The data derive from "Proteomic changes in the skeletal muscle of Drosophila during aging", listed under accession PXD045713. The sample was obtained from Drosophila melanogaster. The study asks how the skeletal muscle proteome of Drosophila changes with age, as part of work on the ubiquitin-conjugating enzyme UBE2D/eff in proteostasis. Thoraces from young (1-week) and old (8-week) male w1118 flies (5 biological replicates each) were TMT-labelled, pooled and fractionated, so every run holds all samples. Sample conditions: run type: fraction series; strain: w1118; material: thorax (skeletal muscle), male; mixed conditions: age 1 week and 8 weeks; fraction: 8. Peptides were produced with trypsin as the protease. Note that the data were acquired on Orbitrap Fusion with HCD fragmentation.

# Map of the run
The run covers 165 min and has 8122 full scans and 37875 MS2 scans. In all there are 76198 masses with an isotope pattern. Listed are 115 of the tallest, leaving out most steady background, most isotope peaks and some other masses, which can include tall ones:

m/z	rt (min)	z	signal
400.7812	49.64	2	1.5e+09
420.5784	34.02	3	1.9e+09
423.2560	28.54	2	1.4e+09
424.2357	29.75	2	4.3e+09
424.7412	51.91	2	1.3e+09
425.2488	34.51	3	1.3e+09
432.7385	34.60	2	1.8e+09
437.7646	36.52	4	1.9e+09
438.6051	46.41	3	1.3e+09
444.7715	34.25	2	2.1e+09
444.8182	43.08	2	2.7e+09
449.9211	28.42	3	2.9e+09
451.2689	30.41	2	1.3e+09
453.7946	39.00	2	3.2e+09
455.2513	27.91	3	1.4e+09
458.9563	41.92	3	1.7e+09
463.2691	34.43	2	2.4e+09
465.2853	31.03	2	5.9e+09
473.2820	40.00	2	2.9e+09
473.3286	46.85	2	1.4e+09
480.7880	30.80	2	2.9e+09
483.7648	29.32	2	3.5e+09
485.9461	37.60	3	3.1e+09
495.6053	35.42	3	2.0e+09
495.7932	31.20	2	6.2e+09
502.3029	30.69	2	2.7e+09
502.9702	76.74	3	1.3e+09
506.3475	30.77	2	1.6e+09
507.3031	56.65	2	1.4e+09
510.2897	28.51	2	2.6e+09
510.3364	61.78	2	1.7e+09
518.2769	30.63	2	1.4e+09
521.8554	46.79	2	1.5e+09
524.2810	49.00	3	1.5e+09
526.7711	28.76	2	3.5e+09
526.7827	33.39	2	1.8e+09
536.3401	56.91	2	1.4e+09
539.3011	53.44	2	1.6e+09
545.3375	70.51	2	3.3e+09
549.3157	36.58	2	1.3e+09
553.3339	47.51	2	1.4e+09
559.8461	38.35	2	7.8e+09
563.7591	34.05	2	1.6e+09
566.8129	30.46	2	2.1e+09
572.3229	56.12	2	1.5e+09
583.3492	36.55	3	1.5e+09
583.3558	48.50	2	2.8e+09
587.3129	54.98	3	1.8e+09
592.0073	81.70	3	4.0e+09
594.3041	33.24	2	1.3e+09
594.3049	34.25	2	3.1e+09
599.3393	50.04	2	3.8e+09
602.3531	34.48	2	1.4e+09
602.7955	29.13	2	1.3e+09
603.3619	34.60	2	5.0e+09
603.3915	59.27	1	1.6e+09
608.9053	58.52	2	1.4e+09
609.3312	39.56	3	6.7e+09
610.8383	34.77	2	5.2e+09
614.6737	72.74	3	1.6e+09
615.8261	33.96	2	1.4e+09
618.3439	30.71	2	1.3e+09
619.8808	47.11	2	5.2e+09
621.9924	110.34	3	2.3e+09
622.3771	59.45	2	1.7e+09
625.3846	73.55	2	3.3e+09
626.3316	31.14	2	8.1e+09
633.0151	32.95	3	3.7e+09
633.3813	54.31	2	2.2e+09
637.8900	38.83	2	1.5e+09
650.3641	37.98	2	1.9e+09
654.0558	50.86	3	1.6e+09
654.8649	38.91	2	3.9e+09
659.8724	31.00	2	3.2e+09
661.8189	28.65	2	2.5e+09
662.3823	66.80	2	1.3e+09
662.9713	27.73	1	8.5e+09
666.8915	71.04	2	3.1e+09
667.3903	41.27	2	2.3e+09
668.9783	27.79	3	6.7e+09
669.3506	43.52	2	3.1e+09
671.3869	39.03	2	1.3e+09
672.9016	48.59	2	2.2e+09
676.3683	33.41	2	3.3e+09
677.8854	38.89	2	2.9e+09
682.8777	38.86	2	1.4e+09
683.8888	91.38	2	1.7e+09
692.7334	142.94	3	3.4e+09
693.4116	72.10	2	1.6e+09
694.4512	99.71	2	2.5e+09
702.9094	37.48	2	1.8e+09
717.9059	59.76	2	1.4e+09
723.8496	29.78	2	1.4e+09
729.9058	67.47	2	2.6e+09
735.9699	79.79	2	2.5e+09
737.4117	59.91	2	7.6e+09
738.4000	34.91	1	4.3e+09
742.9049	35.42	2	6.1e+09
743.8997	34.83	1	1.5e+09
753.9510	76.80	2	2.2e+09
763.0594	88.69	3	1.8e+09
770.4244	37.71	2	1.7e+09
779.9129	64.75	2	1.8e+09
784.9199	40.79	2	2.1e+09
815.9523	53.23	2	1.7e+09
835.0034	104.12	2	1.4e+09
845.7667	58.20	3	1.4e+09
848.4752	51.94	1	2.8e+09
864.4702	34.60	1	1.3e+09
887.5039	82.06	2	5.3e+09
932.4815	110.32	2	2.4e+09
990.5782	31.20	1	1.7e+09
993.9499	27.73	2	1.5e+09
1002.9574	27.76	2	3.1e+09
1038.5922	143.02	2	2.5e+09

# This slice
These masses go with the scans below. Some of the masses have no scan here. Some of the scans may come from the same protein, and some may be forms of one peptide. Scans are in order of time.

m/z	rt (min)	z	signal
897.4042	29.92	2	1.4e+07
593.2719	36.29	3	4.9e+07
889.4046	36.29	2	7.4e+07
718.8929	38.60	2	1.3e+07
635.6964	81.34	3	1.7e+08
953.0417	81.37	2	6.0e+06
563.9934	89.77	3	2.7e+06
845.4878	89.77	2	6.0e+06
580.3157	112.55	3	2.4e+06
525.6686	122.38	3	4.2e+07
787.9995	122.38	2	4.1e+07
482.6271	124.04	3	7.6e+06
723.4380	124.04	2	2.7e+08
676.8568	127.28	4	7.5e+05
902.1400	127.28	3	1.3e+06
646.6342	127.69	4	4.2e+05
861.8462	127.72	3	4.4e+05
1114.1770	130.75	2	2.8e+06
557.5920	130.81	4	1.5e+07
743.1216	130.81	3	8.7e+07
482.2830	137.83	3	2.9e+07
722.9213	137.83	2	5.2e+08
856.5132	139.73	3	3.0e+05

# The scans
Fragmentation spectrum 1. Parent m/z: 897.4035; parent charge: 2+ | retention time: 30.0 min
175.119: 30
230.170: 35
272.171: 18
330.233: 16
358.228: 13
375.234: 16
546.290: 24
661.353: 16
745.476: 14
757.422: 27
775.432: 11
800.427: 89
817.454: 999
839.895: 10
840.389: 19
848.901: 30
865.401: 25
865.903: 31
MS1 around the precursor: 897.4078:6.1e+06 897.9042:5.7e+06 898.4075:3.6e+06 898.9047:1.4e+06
What it could be: {"[TMT6plex]-QM[Oxidation]SEYASGSNGFDR": "weak"}
Assignments:
mz,ion
175.119,y1
230.170,cleaved tag
330.233,a1
358.228,b1
865.401,precursor-CH4SO++
865.903,precursor-CH4SO++ isotope

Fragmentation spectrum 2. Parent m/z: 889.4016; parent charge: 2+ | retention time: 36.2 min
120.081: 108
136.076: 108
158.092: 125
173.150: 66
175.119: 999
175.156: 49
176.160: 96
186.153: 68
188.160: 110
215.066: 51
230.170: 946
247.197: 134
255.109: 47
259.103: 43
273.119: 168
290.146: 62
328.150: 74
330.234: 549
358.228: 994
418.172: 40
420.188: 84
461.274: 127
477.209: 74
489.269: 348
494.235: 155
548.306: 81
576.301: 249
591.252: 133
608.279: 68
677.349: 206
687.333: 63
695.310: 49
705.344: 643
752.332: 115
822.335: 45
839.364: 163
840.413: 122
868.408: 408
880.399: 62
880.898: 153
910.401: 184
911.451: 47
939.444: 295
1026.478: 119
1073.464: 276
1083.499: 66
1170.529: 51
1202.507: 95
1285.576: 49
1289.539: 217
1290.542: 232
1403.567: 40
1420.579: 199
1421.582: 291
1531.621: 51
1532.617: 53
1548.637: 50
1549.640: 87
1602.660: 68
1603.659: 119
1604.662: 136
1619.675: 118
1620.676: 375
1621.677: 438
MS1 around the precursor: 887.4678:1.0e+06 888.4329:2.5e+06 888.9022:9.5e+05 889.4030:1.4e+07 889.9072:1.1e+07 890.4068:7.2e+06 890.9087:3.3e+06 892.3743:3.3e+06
What it could be: {"[TMT6plex]-QMSEYASGSNGFDR": "very strong"}
Assignments:
mz,ion
120.081,immonium F
136.076,immonium Y
158.092,y1-NH3
175.119,y1
230.170,cleaved tag
259.103,int. GSN
273.119,y2-NH3
290.146,y2
330.234,a1
358.228,b1
420.188,y8++
461.274,a2
477.209,y4-NH3
489.269,b2
494.235,y4
548.306,a3
576.301,b3
591.252,y5-NH3
608.279,y5
677.349,a4
687.333,b4-H2O
695.310,y6
705.344,b4
752.332,y7
822.335,y8-NH3
839.364,y8
840.413,a5
868.408,b5
880.399,precursor-H2O++
880.898,precursor-NH3++
910.401,y9
911.451,a6
939.444,b6
1026.478,b7
1073.464,y10
1083.499,b8
1170.529,b9
1202.507,y11
1289.539,y12
1290.542,y12 isotope
1420.579,y13
1421.582,y13 isotope

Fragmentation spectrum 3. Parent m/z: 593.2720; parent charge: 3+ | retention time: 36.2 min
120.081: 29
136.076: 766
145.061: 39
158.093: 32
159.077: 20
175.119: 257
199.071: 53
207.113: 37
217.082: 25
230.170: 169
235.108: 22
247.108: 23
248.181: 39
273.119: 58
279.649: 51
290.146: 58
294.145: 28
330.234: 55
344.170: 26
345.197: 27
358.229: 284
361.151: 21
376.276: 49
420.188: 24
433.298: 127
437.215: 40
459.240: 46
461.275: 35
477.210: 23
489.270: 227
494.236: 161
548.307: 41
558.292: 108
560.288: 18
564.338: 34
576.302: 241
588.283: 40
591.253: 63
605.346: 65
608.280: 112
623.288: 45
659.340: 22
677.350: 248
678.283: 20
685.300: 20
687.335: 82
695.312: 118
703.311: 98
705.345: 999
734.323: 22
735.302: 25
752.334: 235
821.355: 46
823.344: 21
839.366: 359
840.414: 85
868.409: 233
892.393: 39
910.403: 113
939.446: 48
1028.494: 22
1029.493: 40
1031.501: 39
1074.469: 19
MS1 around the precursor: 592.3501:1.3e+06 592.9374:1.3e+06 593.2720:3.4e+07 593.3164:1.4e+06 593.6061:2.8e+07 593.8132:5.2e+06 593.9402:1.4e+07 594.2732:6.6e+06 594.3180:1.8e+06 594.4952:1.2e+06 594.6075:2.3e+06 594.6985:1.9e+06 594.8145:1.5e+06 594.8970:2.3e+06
The same neutral mass as scan 2, at another charge and at about the same time. The peaks in common include that scan's y2, y4, y5, y6, y7, y8, y8++ and y9.
What it could be: {"[TMT6plex]-QMSEYASGSNGFDR": "very strong"}
Assignments:
mz,ion
120.081,immonium F
136.076,immonium Y
145.061,int. SG
158.093,y1-NH3
159.077,int. AS
175.119,y1
199.071,int. SE-H2O
207.113,int. YA-CO
217.082,int. SE
230.170,cleaved tag
235.108,int. YA
273.119,y2-NH3
290.146,y2
330.234,a1
358.229,b1
420.188,y8++
437.215,y3
461.275,a2
477.210,y4-NH3
489.270,b2
494.236,y4
548.307,a3
558.292,b3-H2O
576.302,b3
591.253,y5-NH3
608.280,y5
677.350,a4
678.283,y6-NH3
687.335,b4-H2O
695.312,y6
705.345,b4
734.323,y7-H2O
735.302,y7-NH3
752.334,y7
821.355,y8-H2O
839.366,y8
840.414,a5
868.409,b5
892.393,y9-H2O
910.403,y9
939.446,b6

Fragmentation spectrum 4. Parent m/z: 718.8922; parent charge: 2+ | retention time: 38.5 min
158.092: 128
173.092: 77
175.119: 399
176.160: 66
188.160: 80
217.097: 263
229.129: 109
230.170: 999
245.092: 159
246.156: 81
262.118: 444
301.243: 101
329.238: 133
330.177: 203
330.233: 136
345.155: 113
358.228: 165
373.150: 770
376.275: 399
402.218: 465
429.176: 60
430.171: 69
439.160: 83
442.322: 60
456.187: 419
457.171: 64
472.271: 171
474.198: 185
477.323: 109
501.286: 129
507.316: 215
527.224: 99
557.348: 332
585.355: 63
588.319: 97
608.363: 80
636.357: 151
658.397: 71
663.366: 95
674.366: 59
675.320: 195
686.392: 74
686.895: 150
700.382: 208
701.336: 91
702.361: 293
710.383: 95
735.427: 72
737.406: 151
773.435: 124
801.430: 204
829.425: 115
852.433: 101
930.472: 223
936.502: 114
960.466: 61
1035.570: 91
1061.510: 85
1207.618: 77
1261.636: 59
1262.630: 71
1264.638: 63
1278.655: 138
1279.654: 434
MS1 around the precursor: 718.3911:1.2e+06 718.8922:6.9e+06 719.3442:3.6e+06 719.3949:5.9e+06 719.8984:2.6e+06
What it could be: {"[TMT6plex]-GDVSNVEMK[TMT6plex]": "very strong"}
Assignments:
mz,ion
230.170,cleaved tag
376.275,y1
402.218,b2
474.198,int. NVEM
501.286,b3
507.316,y2
588.319,b4
636.357,y3
674.366,a5
702.361,b5
710.383,precursor-NH3++
735.427,y4
773.435,a6
801.430,b6
930.472,b7
936.502,y6
1035.570,y7
1061.510,b8

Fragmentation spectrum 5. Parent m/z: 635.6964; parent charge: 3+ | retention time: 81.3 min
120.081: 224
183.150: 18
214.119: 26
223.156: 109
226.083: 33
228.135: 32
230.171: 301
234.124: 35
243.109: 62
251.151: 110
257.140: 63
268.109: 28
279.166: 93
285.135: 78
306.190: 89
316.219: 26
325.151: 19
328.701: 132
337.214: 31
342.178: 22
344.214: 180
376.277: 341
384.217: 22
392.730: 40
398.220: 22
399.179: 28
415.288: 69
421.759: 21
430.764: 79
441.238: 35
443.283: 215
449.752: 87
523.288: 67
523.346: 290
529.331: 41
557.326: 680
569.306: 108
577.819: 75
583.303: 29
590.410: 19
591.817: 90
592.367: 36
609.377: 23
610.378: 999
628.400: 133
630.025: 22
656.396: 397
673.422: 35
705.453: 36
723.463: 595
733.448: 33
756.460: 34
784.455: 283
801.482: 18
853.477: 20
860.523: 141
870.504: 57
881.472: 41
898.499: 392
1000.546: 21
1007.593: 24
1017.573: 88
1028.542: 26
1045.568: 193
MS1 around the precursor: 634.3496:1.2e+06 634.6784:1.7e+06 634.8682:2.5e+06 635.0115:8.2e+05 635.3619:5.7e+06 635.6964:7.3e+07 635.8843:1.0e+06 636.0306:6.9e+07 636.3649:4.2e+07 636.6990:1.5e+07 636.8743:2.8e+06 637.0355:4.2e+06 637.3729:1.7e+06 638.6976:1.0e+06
What it could be: {"[TMT6plex]-NVNVQNFHLSFK[TMT6plex]": "very strong"}
Assignments:
mz,ion
120.081,immonium F
214.119,int. VN
223.156,int. HL-CO
228.135,int. VQ
230.171,cleaved tag
243.109,int. QN
251.151,int. HL
257.140,int. FH-CO
285.135,int. FH
316.219,a1
342.178,int. NVQ
344.214,b1
376.277,y1
398.220,int. FHL
399.179,int. NFH
415.288,a2
421.759,y5-H2O++
430.764,y5++
443.283,b2
523.346,y2
529.331,a3
557.326,b3
583.303,b8-NH3++
591.817,b8++
592.367,y3-H2O
610.378,y3
628.400,a4
630.025,precursor-NH3+++
656.396,b4
705.453,y4-H2O
723.463,y4
756.460,a5
784.455,b5
860.523,y5
870.504,a6
881.472,b6-NH3
898.499,b6
1007.593,y6
1017.573,a7
1028.542,b7-NH3
1045.568,b7

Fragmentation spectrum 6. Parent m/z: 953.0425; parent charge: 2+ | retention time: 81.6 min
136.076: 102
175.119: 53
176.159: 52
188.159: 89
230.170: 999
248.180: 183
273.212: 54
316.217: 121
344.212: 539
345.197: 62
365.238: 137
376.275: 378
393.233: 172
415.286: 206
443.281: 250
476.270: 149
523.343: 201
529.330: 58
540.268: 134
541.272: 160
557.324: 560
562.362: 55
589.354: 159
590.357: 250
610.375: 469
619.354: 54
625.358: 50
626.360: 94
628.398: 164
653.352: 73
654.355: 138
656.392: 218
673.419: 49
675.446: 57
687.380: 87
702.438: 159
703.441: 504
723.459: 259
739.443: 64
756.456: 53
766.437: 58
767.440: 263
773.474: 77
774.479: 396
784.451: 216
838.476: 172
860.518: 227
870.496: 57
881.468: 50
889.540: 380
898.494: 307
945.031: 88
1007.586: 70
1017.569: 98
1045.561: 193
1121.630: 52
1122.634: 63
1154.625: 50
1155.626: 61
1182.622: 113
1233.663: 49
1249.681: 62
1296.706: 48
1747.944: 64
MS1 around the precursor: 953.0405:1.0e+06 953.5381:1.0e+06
Same neutral mass as scan 5, in a different charge state and at about the same time. The peaks in common include scan 5's b6, b7, y1, y2, y3, y4, y5 and y6.
What it could be: {"[TMT6plex]-NVNVQNFHLSFK[TMT6plex]": "very strong"}
Assignments:
mz,ion
230.170,cleaved tag
316.217,a1
344.212,b1
376.275,y1
415.286,a2
443.281,b2
523.343,y2
529.330,a3
557.324,b3
610.375,y3
628.398,a4
656.392,b4
723.459,y4
756.456,a5
766.437,b5-H2O
784.451,b5
860.518,y5
870.496,a6
881.468,b6-NH3
898.494,b6
1007.586,y6
1017.569,a7
1045.561,b7
1121.630,y7
1122.634,y7 isotope
1154.625,a8
1155.626,a8 isotope
1182.622,b8
1249.681,y8

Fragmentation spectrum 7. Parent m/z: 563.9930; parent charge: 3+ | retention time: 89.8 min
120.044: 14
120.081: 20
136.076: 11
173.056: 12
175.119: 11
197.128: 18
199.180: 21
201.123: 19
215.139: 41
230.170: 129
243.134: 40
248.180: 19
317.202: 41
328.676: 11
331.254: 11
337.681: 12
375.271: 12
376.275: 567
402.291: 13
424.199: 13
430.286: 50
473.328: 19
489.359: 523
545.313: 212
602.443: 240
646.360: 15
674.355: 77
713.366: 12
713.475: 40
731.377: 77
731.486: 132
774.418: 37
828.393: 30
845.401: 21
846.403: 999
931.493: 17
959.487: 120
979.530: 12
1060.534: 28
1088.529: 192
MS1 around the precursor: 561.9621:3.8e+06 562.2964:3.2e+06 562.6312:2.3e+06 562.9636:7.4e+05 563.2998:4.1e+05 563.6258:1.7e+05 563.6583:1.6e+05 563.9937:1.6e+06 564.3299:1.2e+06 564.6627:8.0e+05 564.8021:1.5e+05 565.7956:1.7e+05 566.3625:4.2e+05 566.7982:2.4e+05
What it could be: {"[TMT6plex]-SLDEGDIELLK[TMT6plex]": "very strong"}
Assignments:
mz,ion
173.056,int. GD
215.139,int. IE-CO
230.170,cleaved tag
243.134,int. IE
317.202,b1
376.275,y1
402.291,a2
430.286,b2
489.359,y2
545.313,b3
602.443,y3
646.360,a4
674.355,b4
713.366,b5-H2O
713.475,y4-H2O
731.377,b5
731.486,y4
828.393,b6-H2O
846.403,b6
931.493,a7
959.487,b7
1060.534,a8
1088.529,b8

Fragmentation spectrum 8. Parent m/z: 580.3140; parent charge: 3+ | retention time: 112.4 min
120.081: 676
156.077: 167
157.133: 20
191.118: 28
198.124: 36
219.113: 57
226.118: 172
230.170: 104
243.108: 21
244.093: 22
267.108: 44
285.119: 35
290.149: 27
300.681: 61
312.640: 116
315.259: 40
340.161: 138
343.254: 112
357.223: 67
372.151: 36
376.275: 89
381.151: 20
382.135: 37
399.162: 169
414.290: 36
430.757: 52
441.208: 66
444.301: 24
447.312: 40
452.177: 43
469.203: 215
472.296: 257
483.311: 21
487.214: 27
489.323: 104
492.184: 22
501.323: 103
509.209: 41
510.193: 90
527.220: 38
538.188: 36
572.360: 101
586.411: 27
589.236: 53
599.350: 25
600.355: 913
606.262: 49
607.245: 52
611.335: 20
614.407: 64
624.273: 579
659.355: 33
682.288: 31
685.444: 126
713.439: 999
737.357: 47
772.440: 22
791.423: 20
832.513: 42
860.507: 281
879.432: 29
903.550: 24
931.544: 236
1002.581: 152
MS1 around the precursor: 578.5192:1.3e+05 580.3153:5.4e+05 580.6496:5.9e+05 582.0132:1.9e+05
What it could be: {"[TMT6plex]-LEQLFAALPQNEH": "very strong"}
Assignments:
mz,ion
120.081,immonium F
156.077,y1
191.118,int. FA-CO
198.124,int. PQ-CO
219.113,int. FA
226.118,int. PQ
230.170,cleaved tag
243.108,int. QN
244.093,int. NE
267.108,y2-H2O
285.119,y2
290.149,int. FAA
312.640,y5++
315.259,a1
340.161,int. PQN
343.254,b1
372.151,int. QNE
381.151,y3-H2O
382.135,y3-NH3
399.162,y3
444.301,a2
469.203,int. PQNE
472.296,b2
509.209,y4-H2O
510.193,y4-NH3
527.220,y4
572.360,a3
600.355,b3
606.262,y5-H2O
607.245,y5-NH3
624.273,y5
685.444,a4
713.439,b4
737.357,y6
832.513,a5
860.507,b5
879.432,y8
903.550,a6
931.544,b6
1002.581,b7

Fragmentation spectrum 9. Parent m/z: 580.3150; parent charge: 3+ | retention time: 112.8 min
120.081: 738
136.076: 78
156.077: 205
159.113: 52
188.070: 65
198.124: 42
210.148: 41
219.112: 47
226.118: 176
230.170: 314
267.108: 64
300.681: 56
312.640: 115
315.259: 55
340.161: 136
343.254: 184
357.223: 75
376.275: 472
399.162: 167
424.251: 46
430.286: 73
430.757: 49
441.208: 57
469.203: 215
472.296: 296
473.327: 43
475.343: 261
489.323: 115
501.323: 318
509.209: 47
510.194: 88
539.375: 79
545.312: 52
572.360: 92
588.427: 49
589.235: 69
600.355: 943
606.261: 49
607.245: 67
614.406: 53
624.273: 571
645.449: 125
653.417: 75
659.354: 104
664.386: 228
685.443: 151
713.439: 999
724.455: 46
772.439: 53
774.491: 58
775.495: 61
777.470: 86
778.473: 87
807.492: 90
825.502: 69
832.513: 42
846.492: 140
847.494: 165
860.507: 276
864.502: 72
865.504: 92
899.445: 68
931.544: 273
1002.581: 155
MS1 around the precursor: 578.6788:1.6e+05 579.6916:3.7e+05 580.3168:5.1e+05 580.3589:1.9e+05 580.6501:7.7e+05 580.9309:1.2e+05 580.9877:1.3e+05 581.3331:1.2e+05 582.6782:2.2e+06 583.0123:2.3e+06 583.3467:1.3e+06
The same precursor as scan 8 and at about the same time. Shared peaks include that scan's b4, b5, b6, b7, y1, y3, y5 and y5++.
What it could be: {"[TMT6plex]-LEQLFAALPQNEH": "very strong"}
Assignments:
mz,ion
120.081,immonium F
156.077,y1
198.124,int. PQ-CO
219.112,int. FA
226.118,int. PQ
230.170,cleaved tag
267.108,y2-H2O
312.640,y5++
315.259,a1
340.161,int. PQN
343.254,b1
399.162,y3
469.203,int. PQNE
472.296,b2
509.209,y4-H2O
510.194,y4-NH3
572.360,a3
600.355,b3
606.261,y5-H2O
607.245,y5-NH3
624.273,y5
685.443,a4
713.439,b4
832.513,a5
860.507,b5
931.544,b6
1002.581,b7

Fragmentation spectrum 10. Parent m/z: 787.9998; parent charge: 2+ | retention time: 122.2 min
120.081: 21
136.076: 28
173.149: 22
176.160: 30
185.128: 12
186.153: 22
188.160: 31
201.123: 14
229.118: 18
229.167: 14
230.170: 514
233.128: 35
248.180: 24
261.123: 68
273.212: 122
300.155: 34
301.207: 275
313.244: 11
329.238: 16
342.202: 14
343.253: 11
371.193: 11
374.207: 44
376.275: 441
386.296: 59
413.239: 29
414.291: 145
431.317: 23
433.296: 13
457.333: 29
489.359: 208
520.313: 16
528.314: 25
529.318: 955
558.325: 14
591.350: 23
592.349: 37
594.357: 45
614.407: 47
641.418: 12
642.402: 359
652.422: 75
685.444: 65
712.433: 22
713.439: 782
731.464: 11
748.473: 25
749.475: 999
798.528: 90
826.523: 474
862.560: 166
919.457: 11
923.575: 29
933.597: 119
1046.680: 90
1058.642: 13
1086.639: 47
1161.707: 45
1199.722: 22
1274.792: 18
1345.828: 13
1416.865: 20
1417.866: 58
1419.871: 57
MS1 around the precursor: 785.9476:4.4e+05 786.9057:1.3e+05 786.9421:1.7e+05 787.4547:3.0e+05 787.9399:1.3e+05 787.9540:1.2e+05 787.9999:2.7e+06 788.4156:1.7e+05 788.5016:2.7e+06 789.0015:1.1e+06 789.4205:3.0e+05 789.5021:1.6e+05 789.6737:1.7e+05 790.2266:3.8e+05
What it could be: {"[TMT6plex]-ALDIALPYIK[TMT6plex]": "very strong"}
Assignments:
mz,ion
136.076,immonium Y
185.128,int. IA
201.123,int. LD-CO
229.118,int. LD
230.170,cleaved tag
233.128,int. PY-CO
261.123,int. PY
273.212,a1
300.155,int. DIA
301.207,b1
342.202,int. LDI
374.207,int. LPY
376.275,y1
386.296,a2
413.239,int. LDIA
414.291,b2
489.359,y2
529.318,b3
614.407,a4
642.402,b4
652.422,y3
685.444,a5
713.439,b5
731.464,y4-H2O
749.475,y4
798.528,a6
826.523,b6
862.560,y5
923.575,b7
933.597,y6
1046.680,y7
1058.642,a8
1086.639,b8
1161.707,y8
1199.722,b9
1274.792,y9

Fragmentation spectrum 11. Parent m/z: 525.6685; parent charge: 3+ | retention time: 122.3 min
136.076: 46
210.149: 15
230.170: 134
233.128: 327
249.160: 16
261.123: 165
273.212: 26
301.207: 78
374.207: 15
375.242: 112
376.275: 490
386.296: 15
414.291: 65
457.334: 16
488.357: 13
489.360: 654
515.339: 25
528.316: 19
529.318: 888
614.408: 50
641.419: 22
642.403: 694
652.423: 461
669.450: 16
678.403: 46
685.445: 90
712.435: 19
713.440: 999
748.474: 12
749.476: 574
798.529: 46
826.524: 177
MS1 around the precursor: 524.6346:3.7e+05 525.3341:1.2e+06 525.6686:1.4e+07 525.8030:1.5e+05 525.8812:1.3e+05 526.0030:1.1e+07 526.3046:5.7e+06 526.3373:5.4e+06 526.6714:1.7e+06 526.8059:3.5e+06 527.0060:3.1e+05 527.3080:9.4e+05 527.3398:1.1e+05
Same neutral mass as scan 10, in a different charge state and at about the same time. Recurring here: that scan's b3, b4, b5, b6, y1, y2, y3 and y4.
What it could be: {"[TMT6plex]-ALDIALPYIK[TMT6plex]": "very strong"}
Assignments:
mz,ion
136.076,immonium Y
230.170,cleaved tag
233.128,int. PY-CO
261.123,int. PY
273.212,a1
301.207,b1
374.207,int. LPY
375.242,y4++
376.275,y1
386.296,a2
414.291,b2
489.360,y2
529.318,b3
614.408,a4
642.403,b4
652.423,y3
685.445,a5
713.440,b5
749.476,y4
798.529,a6
826.524,b6

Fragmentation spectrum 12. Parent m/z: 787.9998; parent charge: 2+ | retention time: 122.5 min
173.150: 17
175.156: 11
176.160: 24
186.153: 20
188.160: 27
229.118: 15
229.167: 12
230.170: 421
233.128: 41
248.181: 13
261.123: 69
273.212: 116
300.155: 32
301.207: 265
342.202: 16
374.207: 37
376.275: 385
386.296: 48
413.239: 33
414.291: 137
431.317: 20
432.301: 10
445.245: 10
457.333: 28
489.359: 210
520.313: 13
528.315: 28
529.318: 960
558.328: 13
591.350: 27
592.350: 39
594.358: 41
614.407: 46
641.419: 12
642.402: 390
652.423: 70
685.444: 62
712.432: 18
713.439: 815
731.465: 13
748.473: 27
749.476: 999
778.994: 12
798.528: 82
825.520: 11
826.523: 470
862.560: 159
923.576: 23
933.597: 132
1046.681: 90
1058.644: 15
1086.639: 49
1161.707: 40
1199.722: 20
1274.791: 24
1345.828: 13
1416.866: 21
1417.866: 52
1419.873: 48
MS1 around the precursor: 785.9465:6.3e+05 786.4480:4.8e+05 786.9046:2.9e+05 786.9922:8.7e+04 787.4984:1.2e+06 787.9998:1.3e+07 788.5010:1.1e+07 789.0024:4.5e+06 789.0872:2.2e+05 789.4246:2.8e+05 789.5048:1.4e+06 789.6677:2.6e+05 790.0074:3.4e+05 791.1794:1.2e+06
The same precursor as scan 10 and at about the same time. The peaks in common include scan 10's y2, y3, y4, y5, y6, y7, y8 and y9.
What it could be: {"[TMT6plex]-ALDIALPYIK[TMT6plex]": "very strong"}
Assignments:
mz,ion
229.118,int. LD
230.170,cleaved tag
233.128,int. PY-CO
261.123,int. PY
273.212,a1
300.155,int. DIA
301.207,b1
342.202,int. LDI
374.207,int. LPY
376.275,y1
386.296,a2
413.239,int. LDIA
414.291,b2
445.245,int. ALPY
489.359,y2
529.318,b3
614.407,a4
642.402,b4
652.423,y3
685.444,a5
713.439,b5
731.465,y4-H2O
749.476,y4
778.994,precursor-H2O++
798.528,a6
826.523,b6
862.560,y5
923.576,b7
933.597,y6
1046.681,y7
1058.644,a8
1086.639,b8
1161.707,y8
1199.722,b9
1274.791,y9

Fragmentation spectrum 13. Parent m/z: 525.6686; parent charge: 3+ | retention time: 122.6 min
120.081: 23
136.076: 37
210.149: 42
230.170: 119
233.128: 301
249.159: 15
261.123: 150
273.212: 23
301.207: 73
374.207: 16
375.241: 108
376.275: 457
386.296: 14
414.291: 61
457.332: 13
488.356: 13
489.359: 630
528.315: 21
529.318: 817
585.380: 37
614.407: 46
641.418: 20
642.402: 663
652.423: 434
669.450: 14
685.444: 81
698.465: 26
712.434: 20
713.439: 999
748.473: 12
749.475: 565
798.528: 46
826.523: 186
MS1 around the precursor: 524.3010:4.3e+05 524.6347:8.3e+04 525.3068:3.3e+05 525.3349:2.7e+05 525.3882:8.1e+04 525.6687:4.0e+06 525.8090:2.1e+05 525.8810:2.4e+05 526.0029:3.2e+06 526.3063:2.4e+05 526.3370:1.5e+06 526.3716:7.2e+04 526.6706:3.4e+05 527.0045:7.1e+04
Same precursor as scan 11 and at about the same time. Recurring here: scan 11's b4, b5, b6, y1, y2, y3, y4 and y4++.
What it could be: {"[TMT6plex]-ALDIALPYIK[TMT6plex]": "very strong"}
Assignments:
mz,ion
136.076,immonium Y
230.170,cleaved tag
233.128,int. PY-CO
261.123,int. PY
273.212,a1
301.207,b1
374.207,int. LPY
375.241,y4++
376.275,y1
386.296,a2
414.291,b2
489.359,y2
529.318,b3
614.407,a4
642.402,b4
652.423,y3
685.444,a5
713.439,b5
749.475,y4
798.528,a6
826.523,b6

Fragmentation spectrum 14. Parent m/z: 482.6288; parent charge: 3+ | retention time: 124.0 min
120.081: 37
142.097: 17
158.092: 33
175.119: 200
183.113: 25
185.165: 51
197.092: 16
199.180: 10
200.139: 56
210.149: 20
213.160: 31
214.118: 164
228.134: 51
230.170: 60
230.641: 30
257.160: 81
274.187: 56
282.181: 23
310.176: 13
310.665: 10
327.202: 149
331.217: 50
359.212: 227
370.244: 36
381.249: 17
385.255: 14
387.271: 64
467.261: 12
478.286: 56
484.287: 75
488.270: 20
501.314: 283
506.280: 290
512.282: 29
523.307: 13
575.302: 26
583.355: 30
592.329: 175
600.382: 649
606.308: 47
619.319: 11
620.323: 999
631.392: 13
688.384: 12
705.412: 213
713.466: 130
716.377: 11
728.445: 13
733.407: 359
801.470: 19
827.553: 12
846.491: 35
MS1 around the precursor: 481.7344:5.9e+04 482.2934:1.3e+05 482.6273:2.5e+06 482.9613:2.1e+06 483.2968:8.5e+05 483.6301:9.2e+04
What it could be: {"[TMT6plex]-EFNLIVNLVR": "very strong"}
Assignments:
mz,ion
120.081,immonium F
158.092,y1-NH3
175.119,y1
185.165,int. IV-CO
200.139,int. NL-CO
213.160,int. IV
214.118,int. VN
228.134,int. NL
230.170,cleaved tag
257.160,y2-NH3
274.187,y2
327.202,int. IVN
331.217,a1
359.212,b1
370.244,y3-NH3
387.271,y3
478.286,a2
484.287,y4-NH3
488.270,b2-H2O
501.314,y4
506.280,b2
583.355,y5-NH3
592.329,a3
600.382,y5
620.323,b3
705.412,a4
713.466,y6
716.377,b4-NH3
733.407,b4
846.491,b5
Another precursor seems to contribute: [TMT6plex]-NFDLPFVPLR [z=3] - y3 385.255, b3 606.308, y5 631.392, y6 728.445

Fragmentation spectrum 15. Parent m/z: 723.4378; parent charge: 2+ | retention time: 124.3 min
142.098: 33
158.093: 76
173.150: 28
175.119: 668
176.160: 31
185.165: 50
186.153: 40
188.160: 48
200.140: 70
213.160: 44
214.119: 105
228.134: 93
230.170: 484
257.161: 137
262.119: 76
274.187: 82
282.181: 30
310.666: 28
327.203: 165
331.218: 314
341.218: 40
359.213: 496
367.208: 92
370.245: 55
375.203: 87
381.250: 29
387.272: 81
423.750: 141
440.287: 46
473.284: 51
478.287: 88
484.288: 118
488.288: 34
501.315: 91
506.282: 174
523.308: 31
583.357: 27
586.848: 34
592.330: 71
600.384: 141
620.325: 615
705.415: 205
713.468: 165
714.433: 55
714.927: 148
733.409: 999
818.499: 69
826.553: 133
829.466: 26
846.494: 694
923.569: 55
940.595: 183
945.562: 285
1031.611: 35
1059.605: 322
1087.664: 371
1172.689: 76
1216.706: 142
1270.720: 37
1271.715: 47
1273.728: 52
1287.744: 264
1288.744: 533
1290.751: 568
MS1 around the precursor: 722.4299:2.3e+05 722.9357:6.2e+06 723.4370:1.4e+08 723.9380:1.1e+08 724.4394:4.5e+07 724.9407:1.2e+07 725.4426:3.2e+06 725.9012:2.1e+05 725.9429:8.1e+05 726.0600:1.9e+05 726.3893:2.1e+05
Same neutral mass as scan 14, at another charge and at about the same time. Recurring here: scan 14's b4, b5, y1, y2, y3, y4, y5 and y6.
What it could be: {"[TMT6plex]-EFNLIVNLVR": "very strong"}
Assignments:
mz,ion
158.093,y1-NH3
175.119,y1
185.165,int. IV-CO
200.140,int. NL-CO
213.160,int. IV
214.119,int. VN
228.134,int. NL
230.170,cleaved tag
257.161,y2-NH3
262.119,int. FN
274.187,y2
327.203,int. IVN
331.218,a1
341.218,int. NLI
359.213,b1
370.245,y3-NH3
375.203,int. FNL
387.272,y3
440.287,int. NLIV
478.287,a2
484.288,y4-NH3
488.288,int. FNLI
501.315,y4
506.282,b2
583.357,y5-NH3
592.330,a3
600.384,y5
620.325,b3
705.415,a4
713.468,y6
714.433,precursor-H2O++
714.927,precursor-NH3++
733.409,b4
818.499,a5
826.553,y7
829.466,b5-NH3
846.494,b5
923.569,y8-NH3
940.595,y8
945.562,b6
1031.611,a7
1059.605,b7
1087.664,y9
1172.689,b8

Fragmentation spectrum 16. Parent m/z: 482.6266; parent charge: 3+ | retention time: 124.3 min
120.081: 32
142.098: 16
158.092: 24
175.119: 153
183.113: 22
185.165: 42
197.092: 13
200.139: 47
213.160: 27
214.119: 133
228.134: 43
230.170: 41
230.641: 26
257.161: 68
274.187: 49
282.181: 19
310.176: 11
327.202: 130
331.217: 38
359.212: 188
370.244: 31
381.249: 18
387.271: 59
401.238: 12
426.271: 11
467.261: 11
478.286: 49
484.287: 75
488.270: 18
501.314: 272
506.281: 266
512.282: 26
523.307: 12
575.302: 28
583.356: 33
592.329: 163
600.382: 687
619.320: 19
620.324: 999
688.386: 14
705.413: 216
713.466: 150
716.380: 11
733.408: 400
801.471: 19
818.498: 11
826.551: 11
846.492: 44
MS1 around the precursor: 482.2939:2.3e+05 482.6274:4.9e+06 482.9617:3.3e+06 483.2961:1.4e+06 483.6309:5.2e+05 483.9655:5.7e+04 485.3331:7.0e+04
Same neutral mass as scan 15, in a different charge state and at about the same time. Recurring here: that scan's b5, y1, y2, y3, y4, y5, y6 and y7.
What it could be: {"[TMT6plex]-EFNLIVNLVR": "very strong"}
Assignments:
mz,ion
120.081,immonium F
158.092,y1-NH3
175.119,y1
185.165,int. IV-CO
200.139,int. NL-CO
213.160,int. IV
214.119,int. VN
228.134,int. NL
230.170,cleaved tag
257.161,y2-NH3
274.187,y2
327.202,int. IVN
331.217,a1
359.212,b1
370.244,y3-NH3
387.271,y3
426.271,int. VNLV
478.286,a2
484.287,y4-NH3
488.270,b2-H2O
501.314,y4
506.281,b2
583.356,y5-NH3
592.329,a3
600.382,y5
620.324,b3
705.413,a4
713.466,y6
716.380,b4-NH3
733.408,b4
818.498,a5
826.551,y7
846.492,b5

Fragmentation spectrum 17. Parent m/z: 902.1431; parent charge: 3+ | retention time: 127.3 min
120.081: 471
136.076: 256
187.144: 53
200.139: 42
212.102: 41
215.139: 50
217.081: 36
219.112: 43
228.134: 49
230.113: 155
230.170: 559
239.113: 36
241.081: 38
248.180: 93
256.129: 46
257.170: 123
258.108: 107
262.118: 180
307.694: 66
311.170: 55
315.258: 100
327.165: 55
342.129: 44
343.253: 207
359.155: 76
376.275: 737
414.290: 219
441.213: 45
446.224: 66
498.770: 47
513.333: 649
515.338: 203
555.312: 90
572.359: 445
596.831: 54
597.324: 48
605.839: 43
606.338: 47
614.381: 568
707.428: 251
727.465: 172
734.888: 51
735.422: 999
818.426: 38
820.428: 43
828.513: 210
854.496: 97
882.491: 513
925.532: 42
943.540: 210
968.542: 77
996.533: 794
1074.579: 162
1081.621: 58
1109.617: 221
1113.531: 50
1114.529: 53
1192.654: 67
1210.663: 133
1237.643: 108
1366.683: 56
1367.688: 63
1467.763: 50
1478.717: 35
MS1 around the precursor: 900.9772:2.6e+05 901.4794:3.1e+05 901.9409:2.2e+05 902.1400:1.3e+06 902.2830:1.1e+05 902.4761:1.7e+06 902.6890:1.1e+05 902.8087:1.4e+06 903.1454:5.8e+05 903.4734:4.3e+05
What it could be: {"[TMT6plex]-LATGYFNLTQEYMDTLTHK[TMT6plex]": "very strong"}
Assignments:
mz,ion
120.081,immonium F
136.076,immonium Y
187.144,int. LT-CO
200.139,int. NL-CO
212.102,int. TQ-H2O
215.139,int. LT
217.081,int. DT
228.134,int. NL
230.113,int. TQ
230.170,cleaved tag
239.113,int. TH
257.170,y2++
258.108,int. QE
262.118,int. FN
307.694,y3++
315.258,a1
343.253,b1
359.155,int. TQE
376.275,y1
414.290,b2
513.333,y2
515.338,b3
572.359,b4
614.381,y3
707.428,a5
727.465,y4
735.422,b5
828.513,y5
854.496,a6
882.491,b6
925.532,y6-H2O
943.540,y6
968.542,a7
996.533,b7
1074.579,y7
1081.621,a8
1109.617,b8
1192.654,b9-H2O
1210.663,b9
1237.643,y8
1366.683,y9
1367.688,y9 isotope
1467.763,b11

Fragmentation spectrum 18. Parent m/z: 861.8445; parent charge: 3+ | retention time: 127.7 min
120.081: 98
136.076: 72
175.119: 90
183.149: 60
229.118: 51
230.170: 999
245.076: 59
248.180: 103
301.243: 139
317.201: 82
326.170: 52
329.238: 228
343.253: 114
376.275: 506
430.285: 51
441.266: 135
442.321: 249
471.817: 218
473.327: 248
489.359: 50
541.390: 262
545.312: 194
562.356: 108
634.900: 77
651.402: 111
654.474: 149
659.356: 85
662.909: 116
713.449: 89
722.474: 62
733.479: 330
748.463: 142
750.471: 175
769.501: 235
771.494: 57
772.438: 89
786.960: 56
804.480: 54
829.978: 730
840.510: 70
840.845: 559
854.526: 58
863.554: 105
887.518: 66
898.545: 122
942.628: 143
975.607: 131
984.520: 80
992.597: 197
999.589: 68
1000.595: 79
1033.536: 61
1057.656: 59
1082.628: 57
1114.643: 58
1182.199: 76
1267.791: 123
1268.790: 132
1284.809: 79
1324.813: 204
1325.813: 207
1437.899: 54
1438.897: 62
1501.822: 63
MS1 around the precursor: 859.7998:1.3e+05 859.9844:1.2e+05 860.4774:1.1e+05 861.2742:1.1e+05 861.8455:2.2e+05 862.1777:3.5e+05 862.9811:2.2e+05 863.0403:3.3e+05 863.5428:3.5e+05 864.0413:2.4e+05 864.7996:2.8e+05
What it could be: {"[TMT6plex]-VIVLDETM[Oxidation]IGPLDLVTRPK[TMT6plex]": "very strong"}
Assignments:
mz,ion
230.170,cleaved tag
301.243,a1
326.170,int. PLD
329.238,b1
376.275,y1
442.321,b2
471.817,y6++
473.327,y2
541.390,b3
654.474,b4
662.909,y10++
713.449,y4-NH3
769.501,b5
840.510,precursor-CH4SO+++
898.545,b6
942.628,y6
999.589,b7
1000.595,b7 isotope
1057.656,y7
1082.628,b8-CH4SO
1267.791,y9
1268.790,y9 isotope
1324.813,y10
1325.813,y10 isotope
1437.899,y11
1438.897,y11 isotope

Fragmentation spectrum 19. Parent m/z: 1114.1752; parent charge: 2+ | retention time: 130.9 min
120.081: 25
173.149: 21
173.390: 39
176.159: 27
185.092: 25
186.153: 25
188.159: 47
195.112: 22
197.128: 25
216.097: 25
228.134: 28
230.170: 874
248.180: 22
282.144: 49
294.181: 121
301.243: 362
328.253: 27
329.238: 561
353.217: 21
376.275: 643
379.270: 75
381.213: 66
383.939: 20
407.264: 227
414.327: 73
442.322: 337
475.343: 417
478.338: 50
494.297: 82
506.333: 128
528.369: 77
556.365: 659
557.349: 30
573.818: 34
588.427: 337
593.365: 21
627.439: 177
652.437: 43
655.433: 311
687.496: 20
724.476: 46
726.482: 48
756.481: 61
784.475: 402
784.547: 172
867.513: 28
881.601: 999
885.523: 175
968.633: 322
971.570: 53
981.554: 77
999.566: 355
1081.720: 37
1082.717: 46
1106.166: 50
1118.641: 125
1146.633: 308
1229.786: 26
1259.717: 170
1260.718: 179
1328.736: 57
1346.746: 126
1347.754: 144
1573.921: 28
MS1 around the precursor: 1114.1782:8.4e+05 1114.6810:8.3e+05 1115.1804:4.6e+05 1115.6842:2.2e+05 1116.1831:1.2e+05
What it could be: {"[TMT6plex]-VLNVETNFISPPVIVK[TMT6plex]": "very strong"}
Assignments:
mz,ion
120.081,immonium F
185.092,int. SP
195.112,int. PP
197.128,int. PV
216.097,int. TN
228.134,int. LN
230.170,cleaved tag
282.144,int. SPP
294.181,int. PPV
301.243,a1
329.238,b1
376.275,y1
381.213,int. SPPV
407.264,int. PPVI
414.327,a2
442.322,b2
475.343,y2
506.333,int. PPVIV
528.369,a3
556.365,b3
588.427,y3
627.439,a4
655.433,b4
687.496,y4
756.481,a5
784.475,b5
784.547,y5
867.513,b6-H2O
881.601,y6
885.523,b6
968.633,y7
971.570,a7
981.554,b7-H2O
999.566,b7
1081.720,y8
1082.717,y8 isotope
1118.641,a8
1146.633,b8
1259.717,b9
1260.718,b9 isotope
1328.736,b10-H2O
1346.746,b10
1347.754,b10 isotope

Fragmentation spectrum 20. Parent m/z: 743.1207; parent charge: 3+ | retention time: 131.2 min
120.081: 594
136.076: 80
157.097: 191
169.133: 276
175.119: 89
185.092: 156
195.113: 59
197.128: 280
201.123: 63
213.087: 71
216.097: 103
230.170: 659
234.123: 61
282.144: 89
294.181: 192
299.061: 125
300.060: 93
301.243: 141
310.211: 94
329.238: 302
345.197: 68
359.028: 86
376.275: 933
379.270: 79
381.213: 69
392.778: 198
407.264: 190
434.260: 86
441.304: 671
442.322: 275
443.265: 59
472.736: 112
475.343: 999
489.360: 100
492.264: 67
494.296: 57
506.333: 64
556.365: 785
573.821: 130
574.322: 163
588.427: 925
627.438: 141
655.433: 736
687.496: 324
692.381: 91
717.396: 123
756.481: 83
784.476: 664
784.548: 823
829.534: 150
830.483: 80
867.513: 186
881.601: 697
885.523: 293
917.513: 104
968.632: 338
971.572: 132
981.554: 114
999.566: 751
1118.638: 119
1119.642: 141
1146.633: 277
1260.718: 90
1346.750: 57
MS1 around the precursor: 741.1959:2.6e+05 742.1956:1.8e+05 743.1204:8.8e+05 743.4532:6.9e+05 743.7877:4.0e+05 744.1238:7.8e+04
The same neutral mass as scan 19, at another charge and at about the same time. Shared peaks include that scan's b10, y1, y2, y3, y4, y5, y6 and y7.
What it could be: {"[TMT6plex]-VLNVETNFISPPVIVK[TMT6plex]": "very strong"}
Assignments:
mz,ion
120.081,immonium F
157.097,int. SP-CO
169.133,int. PV-CO
185.092,int. SP
195.113,int. PP
197.128,int. PV
201.123,int. IS
216.097,int. TN
230.170,cleaved tag
282.144,int. SPP
294.181,int. PPV
301.243,a1
310.211,int. PVI
329.238,b1
376.275,y1
381.213,int. SPPV
392.778,y5++
407.264,int. PPVI
441.304,y6++
442.322,b2
475.343,y2
506.333,int. PPVIV
556.365,b3
588.427,y3
627.438,a4
655.433,b4
687.496,y4
756.481,a5
784.476,b5
784.548,y5
867.513,b6-H2O
881.601,y6
885.523,b6
968.632,y7
971.572,a7
981.554,b7-H2O
999.566,b7
1118.638,a8
1119.642,a8 isotope
1146.633,b8
1346.750,b10

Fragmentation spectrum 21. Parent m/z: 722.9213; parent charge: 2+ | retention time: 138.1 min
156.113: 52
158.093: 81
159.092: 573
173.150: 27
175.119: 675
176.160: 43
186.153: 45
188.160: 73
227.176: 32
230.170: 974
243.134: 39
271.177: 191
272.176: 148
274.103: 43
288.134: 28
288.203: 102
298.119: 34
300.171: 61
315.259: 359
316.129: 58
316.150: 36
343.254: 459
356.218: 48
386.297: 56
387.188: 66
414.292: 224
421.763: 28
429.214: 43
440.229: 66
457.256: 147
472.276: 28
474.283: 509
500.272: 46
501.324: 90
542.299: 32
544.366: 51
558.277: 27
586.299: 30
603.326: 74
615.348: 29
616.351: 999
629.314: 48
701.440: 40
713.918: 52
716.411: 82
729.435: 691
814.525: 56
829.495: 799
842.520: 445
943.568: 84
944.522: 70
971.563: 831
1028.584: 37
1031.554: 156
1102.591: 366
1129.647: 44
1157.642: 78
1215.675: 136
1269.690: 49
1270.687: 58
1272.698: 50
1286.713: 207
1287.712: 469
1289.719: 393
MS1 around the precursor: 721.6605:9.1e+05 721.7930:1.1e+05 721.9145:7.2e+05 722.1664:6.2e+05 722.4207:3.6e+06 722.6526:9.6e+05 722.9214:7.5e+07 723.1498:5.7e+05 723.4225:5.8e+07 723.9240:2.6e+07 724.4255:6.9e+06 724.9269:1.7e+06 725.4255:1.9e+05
What it could be: {"[TMT6plex]-LASDLLEWIR": "very strong"}
Assignments:
mz,ion
158.093,y1-NH3
159.092,immonium W
175.119,y1
227.176,int. LL
230.170,cleaved tag
243.134,int. LE
271.177,y2-NH3
272.176,int. WI-CO
274.103,int. ASD
288.134,int. EW-CO
288.203,y2
298.119,int. EW-H2O
300.171,int. WI
315.259,a1
316.129,int. EW
316.150,int. SDL
343.254,b1
356.218,int. LLE
386.297,a2
387.188,int. ASDL
414.292,b2
429.214,int. LEW
457.256,y3-NH3
474.283,y3
501.324,b3
542.299,int. LLEW
586.299,y4-NH3
603.326,y4
616.351,b4
701.440,a5
713.918,precursor-H2O++
716.411,y5
729.435,b5
814.525,a6
829.495,y6
842.520,b6
943.568,a7
944.522,y7
971.563,b7
1031.554,y8
1102.591,y9
1129.647,a8
1157.642,b8

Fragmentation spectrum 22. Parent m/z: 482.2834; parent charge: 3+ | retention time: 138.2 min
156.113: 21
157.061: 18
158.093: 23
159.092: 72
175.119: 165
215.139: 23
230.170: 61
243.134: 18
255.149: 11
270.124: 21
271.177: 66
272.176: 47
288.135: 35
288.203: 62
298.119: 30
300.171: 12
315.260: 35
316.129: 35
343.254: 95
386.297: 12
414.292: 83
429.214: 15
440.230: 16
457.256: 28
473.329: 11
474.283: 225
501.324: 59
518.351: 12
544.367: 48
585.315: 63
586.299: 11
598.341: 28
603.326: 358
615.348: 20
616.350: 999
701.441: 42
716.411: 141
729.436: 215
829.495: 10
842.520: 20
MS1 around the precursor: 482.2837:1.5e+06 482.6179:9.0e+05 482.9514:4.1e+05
Same neutral mass as scan 21, at another charge and at about the same time. Shared peaks include scan 21's b5, b6, y1, y2, y3, y4, y5 and y6.
What it could be: {"[TMT6plex]-LASDLLEWIR": "very strong"}
Assignments:
mz,ion
158.093,y1-NH3
159.092,immonium W
175.119,y1
215.139,int. LE-CO
230.170,cleaved tag
243.134,int. LE
271.177,y2-NH3
272.176,int. WI-CO
288.135,int. EW-CO
288.203,y2
298.119,int. EW-H2O
300.171,int. WI
315.260,a1
316.129,int. EW
343.254,b1
386.297,a2
414.292,b2
429.214,int. LEW
457.256,y3-NH3
473.329,a3
474.283,y3
501.324,b3
585.315,y4-H2O
586.299,y4-NH3
598.341,b4-H2O
603.326,y4
616.350,b4
701.441,a5
716.411,y5
729.436,b5
829.495,y6
842.520,b6

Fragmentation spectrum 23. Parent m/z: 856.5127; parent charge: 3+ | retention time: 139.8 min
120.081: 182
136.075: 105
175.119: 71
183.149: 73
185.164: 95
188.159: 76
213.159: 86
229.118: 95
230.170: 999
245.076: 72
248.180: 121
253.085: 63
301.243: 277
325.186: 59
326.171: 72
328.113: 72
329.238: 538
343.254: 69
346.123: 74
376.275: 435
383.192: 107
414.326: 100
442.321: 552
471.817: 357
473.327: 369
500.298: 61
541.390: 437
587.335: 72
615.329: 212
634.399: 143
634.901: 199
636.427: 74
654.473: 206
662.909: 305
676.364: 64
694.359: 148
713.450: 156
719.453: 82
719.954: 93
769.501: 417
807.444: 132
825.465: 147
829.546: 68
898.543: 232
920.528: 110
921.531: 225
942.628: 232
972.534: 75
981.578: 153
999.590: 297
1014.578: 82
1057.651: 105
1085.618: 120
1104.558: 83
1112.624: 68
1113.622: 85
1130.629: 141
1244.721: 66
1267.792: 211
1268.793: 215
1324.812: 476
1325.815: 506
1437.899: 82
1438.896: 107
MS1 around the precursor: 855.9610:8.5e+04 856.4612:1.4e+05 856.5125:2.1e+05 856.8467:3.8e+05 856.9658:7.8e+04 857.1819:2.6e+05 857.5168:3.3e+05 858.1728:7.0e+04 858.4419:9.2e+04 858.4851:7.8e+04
Compared with scan 18, the neutral mass is about 16.00 Da lighter. The peaks in common include scan 18's y2, y6, y6++, y7, y9, y10, y10++ and y11.
What it could be: {"[TMT6plex]-VIVLDETMIGPLDLVTRPK[TMT6plex]": "very strong"}
Assignments:
mz,ion
185.164,int. IV-CO
213.159,int. IV
229.118,int. LD
230.170,cleaved tag
245.076,int. DE
301.243,a1
326.171,int. PLD
328.113,int. DET-H2O
329.238,b1
346.123,int. DET
376.275,y1
383.192,int. GPLD
414.326,a2
442.321,b2
471.817,y6++
473.327,y2
541.390,b3
634.399,y9++
634.901,y9++ isotope
654.473,b4
662.909,y10++
713.450,y4-NH3
719.453,y11++
719.954,y11++ isotope
769.501,b5
829.546,y5
898.543,b6
942.628,y6
981.578,b7-H2O
999.590,b7
1057.651,y7
1112.624,b8-H2O
1113.622,b8-H2O isotope
1130.629,b8
1267.792,y9
1268.793,y9 isotope
1324.812,y10
1325.815,y10 isotope
1437.899,y11
1438.896,y11 isotope

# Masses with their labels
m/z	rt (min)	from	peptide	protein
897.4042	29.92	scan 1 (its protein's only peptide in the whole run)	[TMT6plex]-QM[Oxidation]SEYASGSNGFDR (uncertain)	CG16985 protein (Q9VZZ6), if the peptide is right (rests on one peptide)
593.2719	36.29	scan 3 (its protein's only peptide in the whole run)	[TMT6plex]-QMSEYASGSNGFDR	CG16985 protein (Q9VZZ6) (rests on one peptide)
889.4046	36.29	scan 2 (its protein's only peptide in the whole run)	[TMT6plex]-QMSEYASGSNGFDR	CG16985 protein (Q9VZZ6) (rests on one peptide)
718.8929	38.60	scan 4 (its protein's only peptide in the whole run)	[TMT6plex]-GDVSNVEMK[TMT6plex]	galectin (rests on one peptide)
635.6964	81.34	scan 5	[TMT6plex]-NVNVQNFHLSFK[TMT6plex]	Actn
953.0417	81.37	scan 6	[TMT6plex]-NVNVQNFHLSFK[TMT6plex]	Actn
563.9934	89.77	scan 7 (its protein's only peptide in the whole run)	[TMT6plex]-SLDEGDIELLK[TMT6plex]	Rpt1 (rests on one peptide)
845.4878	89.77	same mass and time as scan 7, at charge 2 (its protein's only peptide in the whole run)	[TMT6plex]-SLDEGDIELLK[TMT6plex]	Rpt1 (rests on one peptide)
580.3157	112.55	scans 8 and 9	[TMT6plex]-LEQLFAALPQNEH	tmod
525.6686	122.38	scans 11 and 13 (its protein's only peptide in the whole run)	[TMT6plex]-ALDIALPYIK[TMT6plex]	Uncharacterized protein, isoform B (Q7KUX2) (rests on one peptide)
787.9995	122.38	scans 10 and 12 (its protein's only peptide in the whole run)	[TMT6plex]-ALDIALPYIK[TMT6plex]	Uncharacterized protein, isoform B (Q7KUX2) (rests on one peptide)
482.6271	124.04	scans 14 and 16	[TMT6plex]-EFNLIVNLVR	Actn
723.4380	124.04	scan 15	[TMT6plex]-EFNLIVNLVR	Actn
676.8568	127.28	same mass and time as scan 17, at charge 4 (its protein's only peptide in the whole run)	[TMT6plex]-LATGYFNLTQEYMDTLTHK[TMT6plex]	PGS1 (rests on one peptide)
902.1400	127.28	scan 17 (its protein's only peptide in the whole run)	[TMT6plex]-LATGYFNLTQEYMDTLTHK[TMT6plex]	PGS1 (rests on one peptide)
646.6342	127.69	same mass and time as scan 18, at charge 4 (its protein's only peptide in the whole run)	[TMT6plex]-VIVLDETM[Oxidation]IGPLDLVTRPK[TMT6plex]	car (rests on one peptide)
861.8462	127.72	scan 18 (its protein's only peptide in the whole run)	[TMT6plex]-VIVLDETM[Oxidation]IGPLDLVTRPK[TMT6plex]	car (rests on one peptide)
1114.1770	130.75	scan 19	[TMT6plex]-VLNVETNFISPPVIVK[TMT6plex]	tmod
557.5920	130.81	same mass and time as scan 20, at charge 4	[TMT6plex]-VLNVETNFISPPVIVK[TMT6plex]	tmod
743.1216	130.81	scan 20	[TMT6plex]-VLNVETNFISPPVIVK[TMT6plex]	tmod
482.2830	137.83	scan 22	[TMT6plex]-LASDLLEWIR	Actn
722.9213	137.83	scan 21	[TMT6plex]-LASDLLEWIR	Actn
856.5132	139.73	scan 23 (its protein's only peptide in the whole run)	[TMT6plex]-VIVLDETMIGPLDLVTRPK[TMT6plex]	car (rests on one peptide)

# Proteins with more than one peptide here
- Scans 5, 6, 14, 15, 16, 21 and 22: 3 peptides of Alpha-actinin, sarcomeric (Actn, P18091). These scans cover residues 166-177, 314-323 and 596-605 of its 924 residues.
- Scans 8, 9, 19 and 20: 2 peptides of Tropomodulin, isoform N (tmod, A0A0B4K6N4). These scans cover residues 303-315 and 346-361 of its 567 residues.